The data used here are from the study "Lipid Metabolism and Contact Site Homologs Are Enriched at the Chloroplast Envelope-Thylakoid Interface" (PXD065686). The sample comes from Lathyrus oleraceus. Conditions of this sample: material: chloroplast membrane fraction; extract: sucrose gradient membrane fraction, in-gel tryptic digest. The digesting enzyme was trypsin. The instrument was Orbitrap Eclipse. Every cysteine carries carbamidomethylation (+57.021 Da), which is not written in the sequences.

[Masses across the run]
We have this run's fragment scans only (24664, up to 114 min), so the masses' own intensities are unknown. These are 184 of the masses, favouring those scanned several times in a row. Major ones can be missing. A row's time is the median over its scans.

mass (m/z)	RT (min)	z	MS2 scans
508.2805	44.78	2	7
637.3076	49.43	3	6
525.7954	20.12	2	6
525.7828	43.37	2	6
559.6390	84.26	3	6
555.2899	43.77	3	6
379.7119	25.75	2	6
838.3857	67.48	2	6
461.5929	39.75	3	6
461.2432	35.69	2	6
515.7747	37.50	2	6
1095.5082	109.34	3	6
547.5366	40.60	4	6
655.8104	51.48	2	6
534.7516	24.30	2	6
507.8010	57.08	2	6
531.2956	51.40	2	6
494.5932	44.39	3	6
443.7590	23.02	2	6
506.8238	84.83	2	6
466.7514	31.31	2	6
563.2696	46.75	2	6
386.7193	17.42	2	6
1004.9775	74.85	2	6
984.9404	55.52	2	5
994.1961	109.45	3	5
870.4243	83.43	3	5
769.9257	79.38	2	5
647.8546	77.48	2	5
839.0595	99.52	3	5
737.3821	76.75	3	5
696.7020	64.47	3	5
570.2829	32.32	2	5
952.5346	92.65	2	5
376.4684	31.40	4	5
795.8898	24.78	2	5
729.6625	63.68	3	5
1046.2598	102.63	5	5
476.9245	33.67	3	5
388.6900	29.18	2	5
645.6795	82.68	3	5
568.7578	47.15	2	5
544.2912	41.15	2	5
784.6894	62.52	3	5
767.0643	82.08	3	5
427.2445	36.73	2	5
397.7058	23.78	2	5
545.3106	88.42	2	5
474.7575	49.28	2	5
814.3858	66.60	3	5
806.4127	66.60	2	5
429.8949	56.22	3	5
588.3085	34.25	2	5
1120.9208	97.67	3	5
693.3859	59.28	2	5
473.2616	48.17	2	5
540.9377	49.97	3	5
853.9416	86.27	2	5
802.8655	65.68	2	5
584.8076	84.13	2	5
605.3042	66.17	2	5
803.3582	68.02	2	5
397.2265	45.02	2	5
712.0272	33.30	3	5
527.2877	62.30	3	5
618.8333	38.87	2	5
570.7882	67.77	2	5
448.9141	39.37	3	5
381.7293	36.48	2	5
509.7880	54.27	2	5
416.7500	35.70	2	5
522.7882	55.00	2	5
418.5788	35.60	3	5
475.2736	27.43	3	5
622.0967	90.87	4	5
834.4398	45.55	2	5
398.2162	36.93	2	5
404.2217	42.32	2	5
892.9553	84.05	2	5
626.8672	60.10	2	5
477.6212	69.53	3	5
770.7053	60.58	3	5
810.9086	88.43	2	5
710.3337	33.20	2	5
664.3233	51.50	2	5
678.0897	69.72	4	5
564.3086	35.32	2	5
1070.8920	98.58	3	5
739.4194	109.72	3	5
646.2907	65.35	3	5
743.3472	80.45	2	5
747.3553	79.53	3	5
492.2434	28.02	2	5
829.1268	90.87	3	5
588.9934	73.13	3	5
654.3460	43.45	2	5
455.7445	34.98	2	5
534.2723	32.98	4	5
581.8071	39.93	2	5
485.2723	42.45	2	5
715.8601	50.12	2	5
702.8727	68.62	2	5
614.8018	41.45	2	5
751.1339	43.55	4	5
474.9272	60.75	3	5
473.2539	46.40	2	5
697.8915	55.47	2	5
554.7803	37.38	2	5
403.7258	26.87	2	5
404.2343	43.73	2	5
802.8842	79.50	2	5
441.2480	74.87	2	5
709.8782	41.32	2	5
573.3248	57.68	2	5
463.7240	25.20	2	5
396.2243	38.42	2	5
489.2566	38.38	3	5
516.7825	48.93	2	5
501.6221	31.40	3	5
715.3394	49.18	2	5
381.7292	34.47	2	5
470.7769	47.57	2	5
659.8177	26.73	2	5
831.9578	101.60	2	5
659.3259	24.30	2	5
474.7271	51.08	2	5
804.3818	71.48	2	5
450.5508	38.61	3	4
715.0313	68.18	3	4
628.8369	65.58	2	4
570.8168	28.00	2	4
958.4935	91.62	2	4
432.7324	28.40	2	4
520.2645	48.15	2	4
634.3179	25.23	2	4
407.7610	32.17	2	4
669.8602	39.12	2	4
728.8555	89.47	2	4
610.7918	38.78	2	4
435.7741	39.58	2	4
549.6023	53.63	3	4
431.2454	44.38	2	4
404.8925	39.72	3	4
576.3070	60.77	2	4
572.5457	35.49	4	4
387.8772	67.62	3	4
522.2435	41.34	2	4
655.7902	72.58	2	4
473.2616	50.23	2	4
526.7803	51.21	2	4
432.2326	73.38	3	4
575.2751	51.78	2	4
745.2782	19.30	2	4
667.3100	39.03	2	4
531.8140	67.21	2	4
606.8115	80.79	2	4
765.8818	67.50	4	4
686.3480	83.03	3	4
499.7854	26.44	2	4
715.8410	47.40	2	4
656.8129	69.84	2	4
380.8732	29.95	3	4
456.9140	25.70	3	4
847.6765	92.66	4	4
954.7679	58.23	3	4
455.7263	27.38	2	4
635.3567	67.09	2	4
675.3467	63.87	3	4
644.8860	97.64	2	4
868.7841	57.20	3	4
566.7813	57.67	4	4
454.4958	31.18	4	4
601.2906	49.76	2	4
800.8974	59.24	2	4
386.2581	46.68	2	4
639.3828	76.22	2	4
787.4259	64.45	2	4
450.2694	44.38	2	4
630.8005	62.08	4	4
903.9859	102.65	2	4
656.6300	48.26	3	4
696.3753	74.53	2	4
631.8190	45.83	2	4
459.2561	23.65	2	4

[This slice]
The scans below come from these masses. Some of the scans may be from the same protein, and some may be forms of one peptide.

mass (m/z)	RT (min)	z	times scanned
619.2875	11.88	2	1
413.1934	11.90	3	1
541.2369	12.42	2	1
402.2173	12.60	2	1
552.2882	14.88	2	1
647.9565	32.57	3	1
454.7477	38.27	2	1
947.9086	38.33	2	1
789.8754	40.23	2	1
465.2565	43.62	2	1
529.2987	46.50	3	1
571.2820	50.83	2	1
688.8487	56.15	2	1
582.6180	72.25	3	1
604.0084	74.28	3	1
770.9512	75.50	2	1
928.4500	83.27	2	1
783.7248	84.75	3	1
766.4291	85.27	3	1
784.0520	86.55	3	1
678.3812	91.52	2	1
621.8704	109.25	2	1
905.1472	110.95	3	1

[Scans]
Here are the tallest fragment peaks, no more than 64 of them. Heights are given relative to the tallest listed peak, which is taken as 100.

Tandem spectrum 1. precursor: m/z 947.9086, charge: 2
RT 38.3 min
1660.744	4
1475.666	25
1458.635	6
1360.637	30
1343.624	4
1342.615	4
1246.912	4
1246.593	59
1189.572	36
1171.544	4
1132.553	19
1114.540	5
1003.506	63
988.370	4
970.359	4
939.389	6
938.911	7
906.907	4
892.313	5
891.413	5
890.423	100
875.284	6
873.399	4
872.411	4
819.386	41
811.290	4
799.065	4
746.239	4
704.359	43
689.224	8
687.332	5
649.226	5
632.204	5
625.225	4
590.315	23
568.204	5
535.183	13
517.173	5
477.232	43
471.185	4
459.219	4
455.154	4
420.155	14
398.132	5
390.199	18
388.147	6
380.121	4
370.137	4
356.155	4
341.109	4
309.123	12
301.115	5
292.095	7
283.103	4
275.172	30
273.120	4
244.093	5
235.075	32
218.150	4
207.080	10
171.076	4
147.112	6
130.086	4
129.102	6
Assignment: M(ox)SGQDNGGEIADNLSDGAK, firm
From: RING-type E3 ubiquitin transferase (KIW84_064611, A0A9D4WAR0)
Fragment assignments: y1 (147.112); y2 (218.150); y3 (275.172); y4 (390.199); y5 (477.232); y6 (590.315); y7 (704.359); y8 (819.386); y9 (890.423); y10 (1003.506); y11 (1132.553); y12 (1189.572); y13 (1246.593); y14 (1360.637); y15 (1475.666); y17 (1660.744); b2 (235.075); b3 (292.095); b4 (420.155); b5 (535.183); b6 (649.226); b9 (892.313); y1-H2O (129.102); y1-NH3 (130.086); y5-H2O (459.219); y7-NH3 (687.332); y9-H2O (872.411); y9-NH3 (873.399); y11-H2O (1114.540); y14-H2O (1342.615); y15-NH3 (1458.635); b2-CH4SO (171.076); b4-CH4SO (356.155); b5-CH4SO (471.185); b5-H2O (517.173); b6-NH3 (632.204); b7-NH3 (689.224); b8-NH3 (746.239); b9-NH3 (875.284); b10-NH3 (988.370); a2 (207.080); precursor-H2O²⁺ (938.911); precursor-NH3²⁺ (939.389); int. QD (244.093); int. SGQ (273.120); int. GQD (301.115); int. SGQD (388.147); y14-H2O 13C (1343.624)

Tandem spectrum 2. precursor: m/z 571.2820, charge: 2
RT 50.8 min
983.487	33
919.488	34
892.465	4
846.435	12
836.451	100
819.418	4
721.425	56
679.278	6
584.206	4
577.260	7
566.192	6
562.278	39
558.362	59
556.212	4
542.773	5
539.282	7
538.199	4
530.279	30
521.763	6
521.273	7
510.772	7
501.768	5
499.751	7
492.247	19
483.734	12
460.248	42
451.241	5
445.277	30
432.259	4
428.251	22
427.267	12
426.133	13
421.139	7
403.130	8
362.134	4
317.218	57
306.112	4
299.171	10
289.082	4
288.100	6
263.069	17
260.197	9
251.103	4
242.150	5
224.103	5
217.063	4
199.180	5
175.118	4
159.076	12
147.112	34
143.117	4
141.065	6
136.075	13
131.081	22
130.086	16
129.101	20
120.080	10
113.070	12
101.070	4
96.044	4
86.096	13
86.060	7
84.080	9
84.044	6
Assignment: GTM(ox)DYLQGLK, firm
From: RING-type E3 ubiquitin transferase (KIW84_064611, A0A9D4WAR0)
Fragment assignments: y1 (147.112); y2 (260.197); y3 (317.218); y4 (445.277); y5 (558.362); y6 (721.425); y7 (836.451); y8 (983.487); y8²⁺ (492.247); y9²⁺ (542.773); b2 (159.076); b3 (306.112); b4 (421.139); b5 (584.206); y1-H2O (129.101); y1-NH3 (130.086); y4-H2O (427.267); y4-NH3 (428.251); y7-NH3 (819.418); y8-CH4SO (919.488); y8-CH4SO²⁺ (460.248); y8-NH3²⁺ (483.734); y9-CH4SO²⁺ (510.772); b2-H2O (141.065); b3-H2O (288.100); b4-H2O (403.130); b5-H2O (566.192); b6-H2O (679.278); a2 (131.081); precursor-CH4SO²⁺ (539.282); precursor-H2O²⁺ (562.278); int. LQ (242.150); int. M(ox)D (263.069); int. LQG (299.171); int. M(ox)DY (426.133); immonium Q-NH3 (84.044); immonium K-NH3 (84.080); immonium L/I (86.096); immonium Q (101.070); immonium Y (136.075)

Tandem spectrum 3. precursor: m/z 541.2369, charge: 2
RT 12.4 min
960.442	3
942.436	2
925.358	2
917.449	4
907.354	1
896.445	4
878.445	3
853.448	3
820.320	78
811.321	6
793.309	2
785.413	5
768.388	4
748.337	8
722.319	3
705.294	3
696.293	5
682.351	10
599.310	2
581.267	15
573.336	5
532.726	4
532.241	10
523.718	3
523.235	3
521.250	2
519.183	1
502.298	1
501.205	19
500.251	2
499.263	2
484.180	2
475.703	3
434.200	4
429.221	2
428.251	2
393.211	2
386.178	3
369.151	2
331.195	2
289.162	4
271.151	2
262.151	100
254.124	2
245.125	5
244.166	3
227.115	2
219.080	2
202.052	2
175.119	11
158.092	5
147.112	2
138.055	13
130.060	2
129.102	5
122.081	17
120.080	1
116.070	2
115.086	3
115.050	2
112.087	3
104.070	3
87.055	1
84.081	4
Assignment: GGRDDFGDSR, firm
From: RNA helicase (KIW84_030752, A0A9D4XTH6)
Fragment assignments: y1 (175.119); y2 (262.151); y4 (434.200); y5 (581.267); y6 (696.293); y7 (811.321); b2 (115.050); b3 (271.151); b4 (386.178); b5 (501.205); b7 (705.294); b8 (820.320); b9 (907.354); y1-NH3 (158.092); y2-NH3 (245.125); y7-H2O (793.309); y8-NH3²⁺ (475.703); b3-NH3 (254.124); b4-NH3 (369.151); b5-NH3 (484.180); a2 (87.055); precursor-NH3²⁺ (532.726); immonium R-NH3 (112.087); immonium F (120.080)

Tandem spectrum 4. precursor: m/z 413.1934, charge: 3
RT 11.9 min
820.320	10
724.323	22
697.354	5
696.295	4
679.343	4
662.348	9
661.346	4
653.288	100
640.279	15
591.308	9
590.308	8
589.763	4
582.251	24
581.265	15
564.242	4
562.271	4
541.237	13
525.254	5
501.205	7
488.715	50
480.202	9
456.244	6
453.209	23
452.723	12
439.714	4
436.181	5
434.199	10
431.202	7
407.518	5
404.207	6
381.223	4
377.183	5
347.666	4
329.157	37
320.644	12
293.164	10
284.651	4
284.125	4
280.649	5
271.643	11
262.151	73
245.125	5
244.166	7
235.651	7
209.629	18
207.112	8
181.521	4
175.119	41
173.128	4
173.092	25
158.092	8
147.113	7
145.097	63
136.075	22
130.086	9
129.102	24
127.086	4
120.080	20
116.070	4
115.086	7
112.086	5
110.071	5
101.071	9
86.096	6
Compared with scan 3, the neutral mass is about 156.10 Da heavier. Shared peaks include that scan's y1, y2, y4, y5 and y6.
Assignment: RGGRDDFGDSR, firm
From: RNA helicase (KIW84_030752, A0A9D4XTH6)
Fragment assignments: y1 (175.119); y2 (262.151); y4 (434.199); y5 (581.265); y6 (696.295); y10²⁺ (541.237); b5²⁺ (271.643); b6²⁺ (329.157); b8²⁺ (431.202); b9²⁺ (488.715); y1-NH3 (158.092); y2-NH3 (245.125); y5-NH3 (564.242); b5-NH3 (525.254); b6-NH3 (640.279); b6-NH3²⁺ (320.644); b9-NH3²⁺ (480.202); precursor-NH3³⁺ (407.518); immonium R-NH3 (112.086); immonium F (120.080)

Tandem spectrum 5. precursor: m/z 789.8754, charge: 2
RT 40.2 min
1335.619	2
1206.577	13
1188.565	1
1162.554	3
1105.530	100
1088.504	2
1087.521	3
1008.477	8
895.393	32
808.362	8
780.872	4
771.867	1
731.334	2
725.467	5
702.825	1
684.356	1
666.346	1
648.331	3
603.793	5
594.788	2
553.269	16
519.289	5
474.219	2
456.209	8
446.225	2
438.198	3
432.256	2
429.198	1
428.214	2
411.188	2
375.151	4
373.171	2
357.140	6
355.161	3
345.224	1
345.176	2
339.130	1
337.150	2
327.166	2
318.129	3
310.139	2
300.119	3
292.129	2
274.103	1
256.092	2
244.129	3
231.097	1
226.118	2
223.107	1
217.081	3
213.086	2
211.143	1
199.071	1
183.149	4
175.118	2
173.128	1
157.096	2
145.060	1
Assignment: VGSETPISCESSGLR, firm
From: RING-type E3 ubiquitin transferase (KIW84_064611, A0A9D4WAR0)
Fragment assignments: y1 (175.118); y3 (345.224); y4 (432.256); y5 (519.289); y6 (648.331); y7 (808.362); y8 (895.393); y9 (1008.477); y10 (1105.530); y10²⁺ (553.269); y11 (1206.577); y11²⁺ (603.793); y12 (1335.619); b2 (157.096); b3 (244.129); b4 (373.171); b5 (474.219); b7 (684.356); y10-H2O (1087.521); y10-NH3 (1088.504); y11-H2O (1188.565); y11-H2O²⁺ (594.788); y13-H2O²⁺ (702.825); y14-H2O²⁺ (731.334); b3-H2O (226.118); b4-H2O (355.161); b5-H2O (456.209); b7-H2O (666.346); a4 (345.176); a5 (446.225); precursor-H2O²⁺ (780.872); int. GS (145.060); int. PI-CO (183.149); int. SE-H2O (199.071); int. PI (211.143); int. ET-H2O (213.086); int. SE (217.081); int. ET (231.097); int. GSE-H2O (256.092); int. GSE (274.103); int. SET-H2O (300.119); int. SET (318.129); int. GSET (375.151)

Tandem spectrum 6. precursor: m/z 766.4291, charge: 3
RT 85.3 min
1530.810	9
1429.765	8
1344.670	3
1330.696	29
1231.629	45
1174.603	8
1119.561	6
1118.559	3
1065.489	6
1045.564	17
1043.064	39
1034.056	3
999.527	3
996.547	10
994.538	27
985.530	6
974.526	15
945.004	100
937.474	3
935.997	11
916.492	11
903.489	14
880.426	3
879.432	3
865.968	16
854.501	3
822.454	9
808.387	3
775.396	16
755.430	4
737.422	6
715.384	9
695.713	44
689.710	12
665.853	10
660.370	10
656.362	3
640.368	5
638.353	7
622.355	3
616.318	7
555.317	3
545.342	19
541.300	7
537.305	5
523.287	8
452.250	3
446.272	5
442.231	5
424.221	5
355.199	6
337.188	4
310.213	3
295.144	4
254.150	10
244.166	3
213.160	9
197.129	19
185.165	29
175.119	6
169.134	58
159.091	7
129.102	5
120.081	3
Assignment: VLPVGTSLTVVGEAAKDDVGTIR, firm
From: RING-type E3 ubiquitin transferase (KIW84_064611, A0A9D4WAR0)
Fragment assignments: y1 (175.119); y4 (446.272); y5 (545.342); y6 (660.370); y7 (775.396); y8 (903.489); y8²⁺ (452.250); y9 (974.526); y10 (1045.564); y10²⁺ (523.287); y11 (1174.603); y12 (1231.629); y12²⁺ (616.318); y13 (1330.696); y13²⁺ (665.853); y14 (1429.765); y14²⁺ (715.384); y15 (1530.810); y16²⁺ (822.454); y17²⁺ (865.968); y18²⁺ (916.492); y19²⁺ (945.004); y20²⁺ (994.538); y21²⁺ (1043.064); y21³⁺ (695.713); b2 (213.160); b3 (310.213); y19-H2O²⁺ (935.997); y20-H2O²⁺ (985.530); y21-H2O²⁺ (1034.056); a2 (185.165); int. PV-CO (169.134); int. PV (197.129); int. PVG (254.150); int. PVGT (355.199); int. PVGTS (442.231); int. PVGTSL (555.317)

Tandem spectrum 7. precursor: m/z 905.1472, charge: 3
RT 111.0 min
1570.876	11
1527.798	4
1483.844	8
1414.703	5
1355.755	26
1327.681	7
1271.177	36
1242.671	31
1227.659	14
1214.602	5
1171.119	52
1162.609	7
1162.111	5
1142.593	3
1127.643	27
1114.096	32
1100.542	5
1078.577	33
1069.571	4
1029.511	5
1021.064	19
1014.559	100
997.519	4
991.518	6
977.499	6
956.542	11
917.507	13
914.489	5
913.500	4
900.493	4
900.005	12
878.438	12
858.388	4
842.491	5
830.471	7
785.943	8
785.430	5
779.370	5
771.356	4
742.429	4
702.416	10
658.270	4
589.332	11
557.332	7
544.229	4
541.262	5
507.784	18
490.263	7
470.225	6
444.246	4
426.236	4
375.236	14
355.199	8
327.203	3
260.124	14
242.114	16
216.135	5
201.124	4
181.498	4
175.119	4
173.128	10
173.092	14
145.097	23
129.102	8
Assignment: TASLNADELDISKLDLPSQLVDSLR, firm
From: RNA helicase (KIW84_030752, A0A9D4XTH6)
Fragment assignments: y1 (175.119); y3 (375.236); y4 (490.263); y5 (589.332); y6 (702.416); y7 (830.471); y8 (917.507); y9 (1014.559); y9²⁺ (507.784); y10 (1127.643); y11 (1242.671); y12 (1355.755); y13 (1483.844); y13²⁺ (742.429); y14 (1570.876); y14²⁺ (785.943); y15²⁺ (842.491); y16²⁺ (900.005); y17²⁺ (956.542); y18²⁺ (1021.064); y19²⁺ (1078.577); y20²⁺ (1114.096); y21²⁺ (1171.119); y22²⁺ (1227.659); y23²⁺ (1271.177); b2 (173.092); b3 (260.124); y19-H2O²⁺ (1069.571); y21-H2O²⁺ (1162.111); y21-NH3²⁺ (1162.609); b3-H2O (242.114); b4-H2O (355.199); b5-NH3 (470.225); b6-NH3 (541.262); a2 (145.097); int. SL-CO (173.128); int. SL (201.124); int. SK (216.135); int. LPSQ (426.236); int. DISK (444.246)

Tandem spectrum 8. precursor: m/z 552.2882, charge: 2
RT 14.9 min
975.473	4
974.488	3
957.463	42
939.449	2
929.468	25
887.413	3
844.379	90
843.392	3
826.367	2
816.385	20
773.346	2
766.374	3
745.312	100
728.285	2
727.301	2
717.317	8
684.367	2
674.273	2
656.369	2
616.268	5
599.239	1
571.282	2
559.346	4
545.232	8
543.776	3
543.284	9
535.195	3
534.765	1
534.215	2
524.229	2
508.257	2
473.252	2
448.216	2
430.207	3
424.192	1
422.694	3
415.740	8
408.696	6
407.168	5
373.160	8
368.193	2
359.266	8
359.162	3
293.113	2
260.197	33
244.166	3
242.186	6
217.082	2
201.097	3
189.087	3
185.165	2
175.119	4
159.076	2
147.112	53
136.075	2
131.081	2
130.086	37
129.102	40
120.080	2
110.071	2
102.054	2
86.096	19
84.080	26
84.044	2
Assignment: ASDRDAEVLK, firm
From: RING-type E3 ubiquitin transferase (KIW84_064611, A0A9D4WAR0)
Fragment assignments: y1 (147.112); y2 (260.197); y3 (359.266); y5 (559.346); y7²⁺ (415.740); y8²⁺ (473.252); b2 (159.076); b4 (430.207); b5 (545.232); b6 (616.268); b7 (745.312); b7²⁺ (373.160); b8 (844.379); b8²⁺ (422.694); b9 (957.463); y1-H2O (129.102); y1-NH3 (130.086); y2-H2O (242.186); y9-NH3²⁺ (508.257); b6-NH3 (599.239); b7-H2O (727.301); b7-NH3 (728.285); b8-H2O (826.367); b9-H2O (939.449); a2 (131.081); a7 (717.317); a8 (816.385); a9 (929.468); precursor-H2O²⁺ (543.284); precursor-NH3²⁺ (543.776); immonium E-H2O (84.044); immonium K-NH3 (84.080); immonium L/I (86.096); immonium E (102.054)

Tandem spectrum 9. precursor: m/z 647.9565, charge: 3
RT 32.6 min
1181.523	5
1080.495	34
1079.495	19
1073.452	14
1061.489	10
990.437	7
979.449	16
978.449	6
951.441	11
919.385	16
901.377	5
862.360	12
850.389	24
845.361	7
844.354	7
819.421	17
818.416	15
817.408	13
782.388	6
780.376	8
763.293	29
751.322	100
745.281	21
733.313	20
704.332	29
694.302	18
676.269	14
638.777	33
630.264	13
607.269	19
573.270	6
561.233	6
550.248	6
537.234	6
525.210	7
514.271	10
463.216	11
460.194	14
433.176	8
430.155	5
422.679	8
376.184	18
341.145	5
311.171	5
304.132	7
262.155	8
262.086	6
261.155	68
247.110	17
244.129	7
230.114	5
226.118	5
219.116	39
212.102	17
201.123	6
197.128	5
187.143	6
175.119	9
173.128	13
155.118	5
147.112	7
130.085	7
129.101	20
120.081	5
Assignment: unidentified

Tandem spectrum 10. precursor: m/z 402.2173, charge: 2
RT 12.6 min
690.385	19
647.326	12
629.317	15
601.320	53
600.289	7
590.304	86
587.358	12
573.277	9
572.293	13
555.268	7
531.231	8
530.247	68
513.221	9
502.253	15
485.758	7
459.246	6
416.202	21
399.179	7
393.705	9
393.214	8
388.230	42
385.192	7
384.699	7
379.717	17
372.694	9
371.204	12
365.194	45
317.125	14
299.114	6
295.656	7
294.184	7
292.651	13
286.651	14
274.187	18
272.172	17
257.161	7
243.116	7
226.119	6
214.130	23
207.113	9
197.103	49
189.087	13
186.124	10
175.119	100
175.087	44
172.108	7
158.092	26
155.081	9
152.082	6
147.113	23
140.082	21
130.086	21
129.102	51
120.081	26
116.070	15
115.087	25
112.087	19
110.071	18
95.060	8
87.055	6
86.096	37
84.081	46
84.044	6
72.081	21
Assignment: RGSRDGR, good
From: RNA helicase (KIW84_030752, A0A9D4XTH6)
Fragment assignments: y1 (175.119); y5 (590.304); y5²⁺ (295.656); y6 (647.326); b2 (214.130); b5 (572.293); b5²⁺ (286.651); b6 (629.317); y1-NH3 (158.092); y5-NH3 (573.277); b2-NH3 (197.103); b5-NH3 (555.268); a6 (601.320); precursor-H2O²⁺ (393.214); precursor-NH3²⁺ (393.705); immonium R-NH3 (112.087)

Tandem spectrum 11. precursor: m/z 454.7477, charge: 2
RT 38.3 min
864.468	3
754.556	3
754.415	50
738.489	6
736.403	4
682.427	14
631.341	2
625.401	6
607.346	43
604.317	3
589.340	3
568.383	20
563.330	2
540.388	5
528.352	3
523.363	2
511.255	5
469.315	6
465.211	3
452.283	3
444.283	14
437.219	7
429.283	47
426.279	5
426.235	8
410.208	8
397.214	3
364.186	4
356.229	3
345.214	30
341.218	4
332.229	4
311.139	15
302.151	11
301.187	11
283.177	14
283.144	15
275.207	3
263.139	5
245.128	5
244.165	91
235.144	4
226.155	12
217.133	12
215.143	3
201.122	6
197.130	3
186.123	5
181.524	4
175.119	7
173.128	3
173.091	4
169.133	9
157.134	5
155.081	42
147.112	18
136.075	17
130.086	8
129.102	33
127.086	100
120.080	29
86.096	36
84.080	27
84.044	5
Assignment: GPFYVTPK, firm
From: RING-type E3 ubiquitin transferase (KIW84_064611, A0A9D4WAR0)
Fragment assignments: y1 (147.112); y2 (244.165); y3 (345.214); y4 (444.283); y5 (607.346); y6 (754.415); y7²⁺ (426.235); b2 (155.081); b3 (302.151); b4 (465.211); y1-H2O (129.102); y1-NH3 (130.086); y2-H2O (226.155); y5-H2O (589.340); y6-H2O (736.403); a2 (127.086); a4 (437.219); int. VT-CO (173.128); int. VT (201.122); int. PF-CO (217.133); int. YV-CO (235.144); int. PF (245.128); int. YV (263.139); int. FY-CO (283.144); int. FY (311.139); int. YVT (364.186); int. FYV (410.208); int. FYVT (511.255); immonium K-NH3 (84.080); immonium F (120.080); immonium Y (136.075)
Likely co-fragmented peptide: KNILVIGPVPGKK/3 at m/z 454.97, with y2 (275.207); y3 (332.229); b3 (356.229); y4 (429.283); b4 (469.315); y5 (528.352); b5 (568.383); y6 (625.401); y7 (682.427); b7 (738.489)

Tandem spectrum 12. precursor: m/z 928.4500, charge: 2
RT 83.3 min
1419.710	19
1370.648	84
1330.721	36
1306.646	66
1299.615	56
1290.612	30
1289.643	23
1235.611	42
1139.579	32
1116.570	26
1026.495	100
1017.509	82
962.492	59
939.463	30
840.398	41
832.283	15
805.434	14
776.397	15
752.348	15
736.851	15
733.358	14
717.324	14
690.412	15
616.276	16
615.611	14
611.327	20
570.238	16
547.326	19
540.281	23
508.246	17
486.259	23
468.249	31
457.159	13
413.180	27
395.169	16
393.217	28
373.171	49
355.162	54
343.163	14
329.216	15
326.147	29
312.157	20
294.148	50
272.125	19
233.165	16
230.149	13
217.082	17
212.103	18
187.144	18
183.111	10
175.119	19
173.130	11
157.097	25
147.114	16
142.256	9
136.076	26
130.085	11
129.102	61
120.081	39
Assignment: GVDTIACISVNDAFVM(ox)K, firm
From: Glutaredoxin-dependent peroxiredoxin (KIW84_031438, A0A9D5AXF8)
Fragment assignments: y1 (147.114); y2 (294.148); y3 (393.217); y4 (540.281); y5 (611.327); y7 (840.398); y8 (939.463); y9 (1026.495); y10 (1139.579); y11 (1299.615); y12 (1370.648); b2 (157.097); b3 (272.125); b4 (373.171); b5 (486.259); b7 (717.324); y1-NH3 (130.085); y2-CH4SO (230.149); y3-CH4SO (329.216); y5-CH4SO (547.326); y7-CH4SO (776.397); y9-CH4SO (962.492); y11-CH4SO (1235.611); y12-CH4SO (1306.646); y13-H2O²⁺ (733.358); b4-H2O (355.162); b5-H2O (468.249); a2 (129.102); int. DT (217.082); immonium F (120.081)

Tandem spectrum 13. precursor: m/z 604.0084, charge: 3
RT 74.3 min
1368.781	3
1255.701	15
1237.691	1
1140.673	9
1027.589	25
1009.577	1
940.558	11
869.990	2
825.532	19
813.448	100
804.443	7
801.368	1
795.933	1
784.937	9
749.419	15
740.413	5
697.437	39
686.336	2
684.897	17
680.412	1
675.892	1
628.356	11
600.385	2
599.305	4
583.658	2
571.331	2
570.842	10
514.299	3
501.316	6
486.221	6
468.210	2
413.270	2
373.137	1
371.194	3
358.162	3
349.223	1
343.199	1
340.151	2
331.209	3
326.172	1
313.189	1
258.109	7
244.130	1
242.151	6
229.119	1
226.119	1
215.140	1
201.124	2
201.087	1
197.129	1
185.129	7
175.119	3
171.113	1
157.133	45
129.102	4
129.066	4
Assignment: AIGAELDLSDKPVGLGVR, firm
From: Glutaredoxin-dependent peroxiredoxin (KIW84_031438, A0A9D5AXF8)
Fragment assignments: y1 (175.119); y3 (331.209); y5 (501.316); y6 (600.385); y7 (697.437); y7²⁺ (349.223); y8 (825.532); y8²⁺ (413.270); y9 (940.558); y10 (1027.589); y10²⁺ (514.299); y11 (1140.673); y11²⁺ (570.842); y12 (1255.701); y12²⁺ (628.356); y13 (1368.781); y13²⁺ (684.897); y14²⁺ (749.419); y15²⁺ (784.937); y16²⁺ (813.448); y17²⁺ (869.990); b2 (185.129); b3 (242.151); b4 (313.189); b15²⁺ (740.413); y7-NH3 (680.412); y10-H2O (1009.577); y12-H2O (1237.691); y13-H2O²⁺ (675.892); y16-H2O²⁺ (804.443); a2 (157.133); int. GA (129.066); int. IG (171.113); int. PV (197.129); int. AE (201.087); int. LS (201.124); int. LD (229.119); int. DK (244.130); int. GAE (258.109); int. ELD-H2O (340.151); int. ELD (358.162); int. IGAE (371.194)

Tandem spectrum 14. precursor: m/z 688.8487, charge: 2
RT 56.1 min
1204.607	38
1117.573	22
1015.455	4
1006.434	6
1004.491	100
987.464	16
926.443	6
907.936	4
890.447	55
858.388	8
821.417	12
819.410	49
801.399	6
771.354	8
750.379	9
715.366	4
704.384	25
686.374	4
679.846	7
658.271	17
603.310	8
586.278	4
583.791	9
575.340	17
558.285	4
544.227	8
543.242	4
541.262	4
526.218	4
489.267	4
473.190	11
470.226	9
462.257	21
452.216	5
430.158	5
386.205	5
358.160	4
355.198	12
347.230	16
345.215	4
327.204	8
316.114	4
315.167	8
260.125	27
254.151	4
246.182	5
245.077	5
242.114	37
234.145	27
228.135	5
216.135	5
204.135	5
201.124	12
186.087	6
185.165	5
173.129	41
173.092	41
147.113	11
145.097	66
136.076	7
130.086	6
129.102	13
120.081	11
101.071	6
Relative to scan 7, this peptide measures about 1336.74 Da lighter. Recurring here: that scan's b2 and b3. Shifted by that mass: scan 7's y14 to 234.145 (y2 here).
Assignment: TASLNADELDISK, firm
From: RNA helicase (KIW84_030752, A0A9D4XTH6)
Fragment assignments: y1 (147.113); y2 (234.145); y3 (347.230); y4 (462.257); y5 (575.340); y6 (704.384); y7 (819.410); y8 (890.447); y9 (1004.491); y10 (1117.573); y11 (1204.607); b2 (173.092); b3 (260.125); b6 (558.285); y1-H2O (129.102); y1-NH3 (130.086); y2-H2O (216.135); y6-H2O (686.374); y7-H2O (801.399); y9-NH3 (987.464); b3-H2O (242.114); b4-H2O (355.198); b5-NH3 (470.226); b6-NH3 (541.262); a2 (145.097); precursor-H2O²⁺ (679.846); int. SL-CO (173.129); int. NA (186.087); int. SL (201.124); int. LN (228.135); int. DE (245.077); int. SLN (315.167); int. ADE (316.114); int. DEL (358.160); int. ASLN (386.205); int. NADE (430.158); int. DELD (473.190)

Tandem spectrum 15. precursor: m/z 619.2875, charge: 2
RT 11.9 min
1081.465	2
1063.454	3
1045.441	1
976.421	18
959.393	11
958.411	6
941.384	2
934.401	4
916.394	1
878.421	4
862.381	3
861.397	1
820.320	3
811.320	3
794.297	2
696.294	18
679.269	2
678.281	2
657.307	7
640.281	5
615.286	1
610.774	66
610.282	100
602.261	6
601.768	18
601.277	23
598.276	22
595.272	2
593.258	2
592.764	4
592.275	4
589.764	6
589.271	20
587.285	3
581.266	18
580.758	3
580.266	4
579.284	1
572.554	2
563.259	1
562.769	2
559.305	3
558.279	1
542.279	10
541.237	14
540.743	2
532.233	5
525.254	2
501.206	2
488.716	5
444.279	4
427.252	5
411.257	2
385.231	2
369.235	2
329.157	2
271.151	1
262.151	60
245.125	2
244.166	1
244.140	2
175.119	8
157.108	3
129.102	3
Same neutral mass as scan 4, in a different charge state and at about the same time. Recurring here: that scan's b6²⁺, b9²⁺, y1, y2, y5, y6 and y10²⁺.
Assignment: RGGRDDFGDSR, firm
From: RNA helicase (KIW84_030752, A0A9D4XTH6)
Fragment assignments: y1 (175.119); y2 (262.151); y5 (581.266); y6 (696.294); y7 (811.320); y10 (1081.465); y10²⁺ (541.237); b3 (271.151); b4 (427.252); b5 (542.279); b6 (657.307); b6²⁺ (329.157); b8 (861.397); b9 (976.421); b9²⁺ (488.716); b10 (1063.454); b10²⁺ (532.233); y1-H2O (157.108); y2-H2O (244.140); y2-NH3 (245.125); y5-H2O (563.259); y6-H2O (678.281); y6-NH3 (679.269); y7-NH3 (794.297); b5-NH3 (525.254); b6-NH3 (640.281); b9-H2O (958.411); b9-NH3 (959.393); b10-H2O (1045.441); precursor-H2O²⁺ (610.282); precursor-NH3²⁺ (610.774)

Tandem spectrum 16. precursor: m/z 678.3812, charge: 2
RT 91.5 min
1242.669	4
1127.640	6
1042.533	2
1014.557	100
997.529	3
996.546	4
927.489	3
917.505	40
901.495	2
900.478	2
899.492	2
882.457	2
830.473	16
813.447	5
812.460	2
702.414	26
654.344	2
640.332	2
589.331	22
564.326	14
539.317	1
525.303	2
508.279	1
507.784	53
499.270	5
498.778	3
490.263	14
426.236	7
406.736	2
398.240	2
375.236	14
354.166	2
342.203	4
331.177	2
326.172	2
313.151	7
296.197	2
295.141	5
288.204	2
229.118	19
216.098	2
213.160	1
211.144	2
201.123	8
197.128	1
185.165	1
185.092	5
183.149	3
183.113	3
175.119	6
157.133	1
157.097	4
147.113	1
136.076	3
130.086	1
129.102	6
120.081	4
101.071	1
Against scan 7, this peptide measures about 1357.67 Da lighter. Shared peaks include scan 7's y5, y6, y7, y8, y9, y9²⁺, y10 and y11.
Assignment: LDLPSQLVDSLR, firm
From: RNA helicase (KIW84_030752, A0A9D4XTH6)
Fragment assignments: y1 (175.119); y2 (288.204); y3 (375.236); y4 (490.263); y5 (589.331); y6 (702.414); y7 (830.473); y8 (917.505); y9 (1014.557); y9²⁺ (507.784); y10 (1127.640); y10²⁺ (564.326); y11 (1242.669); b2 (229.118); b3 (342.203); b6 (654.344); y7-H2O (812.460); y7-NH3 (813.447); y7-H2O²⁺ (406.736); y8-H2O (899.492); y8-NH3 (900.478); y9-H2O (996.546); y9-NH3 (997.529); y9-H2O²⁺ (498.778); y9-NH3²⁺ (499.270); b5-H2O (508.279); a2 (201.123); int. PS-CO (157.097); int. LP-CO (183.149); int. PS (185.092); int. LV-CO (185.165); int. LP (211.144); int. LV (213.160); int. SQ (216.098); int. PSQ-H2O (295.141); int. PSQ (313.151); int. DLP (326.172); int. LPSQ (426.236); int. PSQLV (525.303); int. PSQLVD (640.332); immonium Q (101.071)

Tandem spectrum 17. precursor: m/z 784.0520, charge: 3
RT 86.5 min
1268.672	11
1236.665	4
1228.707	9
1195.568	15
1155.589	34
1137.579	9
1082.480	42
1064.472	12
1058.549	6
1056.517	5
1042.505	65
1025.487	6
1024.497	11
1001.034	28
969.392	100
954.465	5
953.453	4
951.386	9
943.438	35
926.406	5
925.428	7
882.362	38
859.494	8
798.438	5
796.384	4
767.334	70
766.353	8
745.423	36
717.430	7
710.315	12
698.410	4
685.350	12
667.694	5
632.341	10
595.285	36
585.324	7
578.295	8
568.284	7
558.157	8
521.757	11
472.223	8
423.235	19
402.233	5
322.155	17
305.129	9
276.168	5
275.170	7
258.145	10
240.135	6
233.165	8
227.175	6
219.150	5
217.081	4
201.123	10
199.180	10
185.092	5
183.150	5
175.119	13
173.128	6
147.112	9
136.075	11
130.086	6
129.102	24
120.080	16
Assignment: EDLKVNDEVLLLSDGN(deam)GDFTR, firm
From: Glutaredoxin-dependent peroxiredoxin (KIW84_031438, A0A9D5AXF8)
Fragment assignments: y1 (175.119); y2 (276.168); y3 (423.235); y5 (595.285); y6 (710.315); y7 (767.334); y8 (882.362); y9 (969.392); y10 (1082.480); y11 (1195.568); b5 (585.324); b8 (943.438); b8²⁺ (472.223); b9 (1042.505); b9²⁺ (521.757); b10 (1155.589); b10²⁺ (578.295); b11 (1268.672); y9-H2O (951.386); y10-H2O (1064.472); b7-H2O (796.384); b8-H2O (925.428); b8-NH3 (926.406); b9-H2O (1024.497); b9-NH3 (1025.487); b10-H2O (1137.579); a2 (217.081); int. LS-CO (173.128); int. LL-CO (199.180); int. LS (201.123); int. LL (227.175); immonium F (120.080)

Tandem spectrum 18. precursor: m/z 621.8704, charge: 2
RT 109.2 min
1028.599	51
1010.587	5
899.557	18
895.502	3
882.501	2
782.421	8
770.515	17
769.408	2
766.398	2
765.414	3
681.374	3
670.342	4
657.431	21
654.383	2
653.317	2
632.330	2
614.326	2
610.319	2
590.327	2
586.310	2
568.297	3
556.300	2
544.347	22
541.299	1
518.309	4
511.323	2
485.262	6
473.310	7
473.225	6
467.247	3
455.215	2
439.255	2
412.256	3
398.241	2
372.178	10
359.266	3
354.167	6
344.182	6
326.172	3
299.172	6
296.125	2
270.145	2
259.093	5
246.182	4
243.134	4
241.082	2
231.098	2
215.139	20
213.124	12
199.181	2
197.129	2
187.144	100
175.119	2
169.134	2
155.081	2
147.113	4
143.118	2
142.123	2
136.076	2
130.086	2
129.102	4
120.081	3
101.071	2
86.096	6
Assignment: TIEELIANLVK, firm
From: RING-type E3 ubiquitin transferase (KIW84_064611, A0A9D4WAR0)
Fragment assignments: y1 (147.113); y2 (246.182); y3 (359.266); y4 (473.310); y5 (544.347); y6 (657.431); y7 (770.515); y8 (899.557); y9 (1028.599); b2 (215.139); b3 (344.182); b4 (473.225); b5 (586.310); y1-H2O (129.102); y1-NH3 (130.086); y9-H2O (1010.587); b2-H2O (197.129); b3-H2O (326.172); b4-H2O (455.215); b5-H2O (568.297); a2 (187.144); int. EE-CO (231.098); int. EE-H2O (241.082); int. IE (243.134); int. EE (259.093); int. IAN (299.172); int. IEE-H2O (354.167); int. IEE (372.178); int. ANLV (398.241); int. LIAN (412.256); int. IEEL (485.262); immonium L/I (86.096)

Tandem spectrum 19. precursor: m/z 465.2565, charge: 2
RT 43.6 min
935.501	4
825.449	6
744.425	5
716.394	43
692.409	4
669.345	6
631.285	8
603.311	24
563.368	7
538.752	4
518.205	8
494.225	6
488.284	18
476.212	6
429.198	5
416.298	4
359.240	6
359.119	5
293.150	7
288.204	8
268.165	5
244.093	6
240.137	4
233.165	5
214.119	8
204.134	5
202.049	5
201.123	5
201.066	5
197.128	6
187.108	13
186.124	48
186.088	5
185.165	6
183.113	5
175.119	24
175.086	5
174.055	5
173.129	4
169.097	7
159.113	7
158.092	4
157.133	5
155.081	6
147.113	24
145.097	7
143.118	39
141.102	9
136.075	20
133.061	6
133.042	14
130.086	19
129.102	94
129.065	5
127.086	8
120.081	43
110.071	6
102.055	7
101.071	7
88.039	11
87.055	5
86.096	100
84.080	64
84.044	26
Assignment: NVIDEAIR, firm
From: phosphoglucomutase (alpha-D-glucose-1,6-bisphosphate-dependent) (KIW84_064953, A0A9D5A9R0)
Fragment assignments: y1 (175.119); y2 (288.204); y3 (359.240); y4 (488.284); y5 (603.311); y6 (716.394); b2 (214.119); y1-NH3 (158.092); a1 (87.055); a2 (186.124); int. IDEA (429.198); immonium E-H2O (84.044); immonium L/I (86.096); immonium D (88.039); immonium E (102.055)

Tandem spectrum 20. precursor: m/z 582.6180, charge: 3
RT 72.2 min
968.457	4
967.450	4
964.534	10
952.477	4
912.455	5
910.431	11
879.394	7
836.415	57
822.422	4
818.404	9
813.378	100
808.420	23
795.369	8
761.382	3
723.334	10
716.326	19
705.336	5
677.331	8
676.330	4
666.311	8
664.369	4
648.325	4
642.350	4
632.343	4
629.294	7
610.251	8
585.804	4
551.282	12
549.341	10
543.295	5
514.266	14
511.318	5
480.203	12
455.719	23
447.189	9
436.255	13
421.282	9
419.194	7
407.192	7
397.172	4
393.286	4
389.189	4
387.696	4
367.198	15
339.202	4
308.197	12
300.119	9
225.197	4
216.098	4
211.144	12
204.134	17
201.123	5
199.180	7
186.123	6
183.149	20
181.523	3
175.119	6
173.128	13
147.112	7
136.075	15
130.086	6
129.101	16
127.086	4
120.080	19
Assignment: LPPLQDDGPPSDFYGK, firm
From: RNA helicase (KIW84_030752, A0A9D4XTH6)
Fragment assignments: y1 (147.112); y2 (204.134); y3 (367.198); y4 (514.266); y5 (629.294); y6 (716.326); y7 (813.378); y7²⁺ (407.192); y8 (910.431); y8²⁺ (455.719); y9 (967.450); b2 (211.144); b3 (308.197); b4 (421.282); b5 (549.341); b6 (664.369); b8 (836.415); y1-H2O (129.101); y1-NH3 (130.086); y2-H2O (186.123); y7-H2O (795.369); b7-H2O (761.382); b8-H2O (818.404); a2 (183.149); a4 (393.286); a8 (808.420); int. PSD (300.119); int. PLQ (339.202); int. PPSD (397.172); int. PPLQ (436.255); int. PSDF (447.189); int. PPLQD (551.282); int. PSDFY (610.251); int. PPLQDD (666.311); immonium F (120.080); immonium Y (136.075); y9 13C (968.457)

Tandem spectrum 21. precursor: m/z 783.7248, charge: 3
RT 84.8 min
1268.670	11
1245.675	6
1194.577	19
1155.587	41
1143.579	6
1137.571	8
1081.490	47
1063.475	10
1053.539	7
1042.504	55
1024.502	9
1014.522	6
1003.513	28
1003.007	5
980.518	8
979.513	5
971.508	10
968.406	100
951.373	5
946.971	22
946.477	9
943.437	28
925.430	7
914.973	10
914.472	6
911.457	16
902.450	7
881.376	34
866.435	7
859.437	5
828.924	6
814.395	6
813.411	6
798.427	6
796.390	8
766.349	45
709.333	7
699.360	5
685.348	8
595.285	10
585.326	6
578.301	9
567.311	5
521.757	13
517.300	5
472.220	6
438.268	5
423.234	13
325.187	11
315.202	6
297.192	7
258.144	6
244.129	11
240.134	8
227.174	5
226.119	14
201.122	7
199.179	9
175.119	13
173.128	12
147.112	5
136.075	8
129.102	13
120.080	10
Relative to scan 17, the neutral mass is about 0.98 Da lighter. The peaks in common include scan 17's b9, b9²⁺, b10, b10²⁺, b11, y1, y3 and y5. Shifted by that mass: that scan's y6 to 709.333, y7 to 766.349, y8 to 881.376, y9 to 968.406, y10 to 1081.490.
Assignment: EDLKVNDEVLLLSDGNGDFTR, firm
From: Glutaredoxin-dependent peroxiredoxin (KIW84_031438, A0A9D5AXF8)
Fragment assignments: y1 (175.119); y3 (423.234); y5 (595.285); y6 (709.333); y7 (766.349); y8 (881.376); y9 (968.406); y10 (1081.490); y11 (1194.577); b5 (585.326); b6 (699.360); b7 (814.395); b8 (943.437); b8²⁺ (472.220); b9 (1042.504); b9²⁺ (521.757); b10 (1155.587); b10²⁺ (578.301); b11 (1268.670); y9-NH3 (951.373); y10-H2O (1063.475); b5-H2O (567.311); b7-H2O (796.390); b8-H2O (925.430); b9-H2O (1024.502); b10-H2O (1137.571); int. LS-CO (173.128); int. LL-CO (199.179); int. LS (201.122); int. LL (227.174); immonium F (120.080)

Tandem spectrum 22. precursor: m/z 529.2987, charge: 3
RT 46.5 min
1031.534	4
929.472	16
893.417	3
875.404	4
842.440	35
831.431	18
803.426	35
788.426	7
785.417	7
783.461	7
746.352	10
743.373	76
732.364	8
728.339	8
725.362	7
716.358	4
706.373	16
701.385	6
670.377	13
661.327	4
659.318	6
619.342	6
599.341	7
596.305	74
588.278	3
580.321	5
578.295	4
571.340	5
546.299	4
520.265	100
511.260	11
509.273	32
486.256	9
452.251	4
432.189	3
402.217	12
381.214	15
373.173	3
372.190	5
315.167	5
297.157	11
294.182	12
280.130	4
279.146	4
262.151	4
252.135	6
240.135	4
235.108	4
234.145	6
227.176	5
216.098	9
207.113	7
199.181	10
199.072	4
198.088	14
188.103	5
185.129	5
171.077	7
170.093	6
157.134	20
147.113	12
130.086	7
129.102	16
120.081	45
Assignment: ALLEKDIPSGNTISK, firm
From: RNA helicase (KIW84_030752, A0A9D4XTH6)
Fragment assignments: y1 (147.113); y2 (234.145); y6 (619.342); y7 (706.373); y8 (803.426); y8²⁺ (402.217); y10 (1031.534); y11²⁺ (580.321); y13²⁺ (701.385); b2 (185.129); b6 (670.377); b7 (783.461); y1-H2O (129.102); y1-NH3 (130.086); y8-H2O (785.417); a2 (157.134)

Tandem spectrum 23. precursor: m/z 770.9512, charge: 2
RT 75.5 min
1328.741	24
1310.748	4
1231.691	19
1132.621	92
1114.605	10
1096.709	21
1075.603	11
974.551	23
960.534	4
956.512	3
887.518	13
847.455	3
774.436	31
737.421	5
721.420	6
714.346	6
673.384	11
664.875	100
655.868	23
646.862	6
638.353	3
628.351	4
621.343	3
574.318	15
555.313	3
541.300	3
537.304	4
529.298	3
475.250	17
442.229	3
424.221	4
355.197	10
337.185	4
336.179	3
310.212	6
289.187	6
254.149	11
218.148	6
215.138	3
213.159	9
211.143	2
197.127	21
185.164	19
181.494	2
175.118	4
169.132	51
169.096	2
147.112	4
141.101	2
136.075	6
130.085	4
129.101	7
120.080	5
Relative to scan 6, the neutral mass is about 756.38 Da lighter. Shared peaks include scan 6's b2 and b3. Moved by the same mass: scan 6's y8 to 147.112 (y1 here), y9 to 218.148 (y2 here), y10 to 289.187 (y3 here), y12 to 475.250 (y5 here), y13 to 574.318 (y6 here).
Assignment: VLPVGTSLTVVGEAAK, firm
From: RING-type E3 ubiquitin transferase (KIW84_064611, A0A9D4WAR0)
Fragment assignments: y1 (147.112); y2 (218.148); y3 (289.187); y5 (475.250); y6 (574.318); y7 (673.384); y8 (774.436); y9 (887.518); y10 (974.551); y11 (1075.603); y12 (1132.621); y13 (1231.691); y14 (1328.741); y14²⁺ (664.875); y15²⁺ (721.420); b2 (213.159); b3 (310.212); y1-H2O (129.101); y1-NH3 (130.085); y11-H2O²⁺ (529.298); y12-H2O (1114.605); y14-H2O²⁺ (655.868); a2 (185.164); int. PV-CO (169.132); int. PV (197.127); int. LP (211.143); int. LT (215.138); int. PVG (254.149); int. PVGT (355.197); int. PVGTS (442.229); int. PVGTSL (555.313)

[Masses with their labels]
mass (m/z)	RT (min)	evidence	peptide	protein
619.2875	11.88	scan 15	RGGRDDFGDSR	RNA helicase (A0A9D4XTH6)
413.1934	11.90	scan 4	RGGRDDFGDSR	RNA helicase (A0A9D4XTH6)
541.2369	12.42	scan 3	GGRDDFGDSR	RNA helicase (A0A9D4XTH6)
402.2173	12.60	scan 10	RGSRDGR	RNA helicase (A0A9D4XTH6)
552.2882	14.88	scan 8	ASDRDAEVLK	RING-type E3 ubiquitin transferase (A0A9D4WAR0)
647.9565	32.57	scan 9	no label	-
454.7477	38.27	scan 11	GPFYVTPK	RING-type E3 ubiquitin transferase (A0A9D4WAR0)
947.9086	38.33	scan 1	M(ox)SGQDNGGEIADNLSDGAK	RING-type E3 ubiquitin transferase (A0A9D4WAR0)
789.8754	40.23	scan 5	VGSETPISCESSGLR	RING-type E3 ubiquitin transferase (A0A9D4WAR0)
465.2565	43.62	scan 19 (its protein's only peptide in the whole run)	NVIDEAIR	phosphoglucomutase (alpha-D-glucose-1,6-bisphosphate-dependent) (A0A9D5A9R0) (rests on one peptide)
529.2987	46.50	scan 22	ALLEKDIPSGNTISK	RNA helicase (A0A9D4XTH6)
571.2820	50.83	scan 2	GTM(ox)DYLQGLK	RING-type E3 ubiquitin transferase (A0A9D4WAR0)
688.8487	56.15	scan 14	TASLNADELDISK	RNA helicase (A0A9D4XTH6)
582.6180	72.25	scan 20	LPPLQDDGPPSDFYGK	RNA helicase (A0A9D4XTH6)
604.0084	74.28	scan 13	AIGAELDLSDKPVGLGVR	Glutaredoxin-dependent peroxiredoxin (A0A9D5AXF8)
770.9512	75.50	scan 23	VLPVGTSLTVVGEAAK	RING-type E3 ubiquitin transferase (A0A9D4WAR0)
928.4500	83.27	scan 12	GVDTIACISVNDAFVM(ox)K	Glutaredoxin-dependent peroxiredoxin (A0A9D5AXF8)
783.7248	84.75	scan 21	EDLKVNDEVLLLSDGNGDFTR	Glutaredoxin-dependent peroxiredoxin (A0A9D5AXF8)
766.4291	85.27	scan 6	VLPVGTSLTVVGEAAKDDVGTIR	RING-type E3 ubiquitin transferase (A0A9D4WAR0)
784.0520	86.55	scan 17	EDLKVNDEVLLLSDGN(deam)GDFTR	Glutaredoxin-dependent peroxiredoxin (A0A9D5AXF8)
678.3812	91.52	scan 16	LDLPSQLVDSLR	RNA helicase (A0A9D4XTH6)
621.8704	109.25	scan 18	TIEELIANLVK	RING-type E3 ubiquitin transferase (A0A9D4WAR0)
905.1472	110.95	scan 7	TASLNADELDISKLDLPSQLVDSLR	RNA helicase (A0A9D4XTH6)

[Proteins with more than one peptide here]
- Scans 1, 2, 5, 6, 8, 11, 18 and 23: 8 peptides of RING-type E3 ubiquitin transferase (KIW84_064611, A0A9D4WAR0). These scans cover residues 69-78, 108-122, 198-207, 217-239, 246-264 and 312-330 of its 386 residues.
- Scans 3, 4, 7, 10, 14, 15, 16, 20 and 22: 8 peptides of RNA helicase (KIW84_030752, A0A9D4XTH6). These scans cover residues 109-133, 623-637, 641-656, 666-672 and 695-705 of its 784 residues.
- Scans 12, 13, 17 and 21: 3 peptides of Glutaredoxin-dependent peroxiredoxin (KIW84_031438, A0A9D5AXF8). These scans cover residues 123-139 and 143-181 of its 217 residues.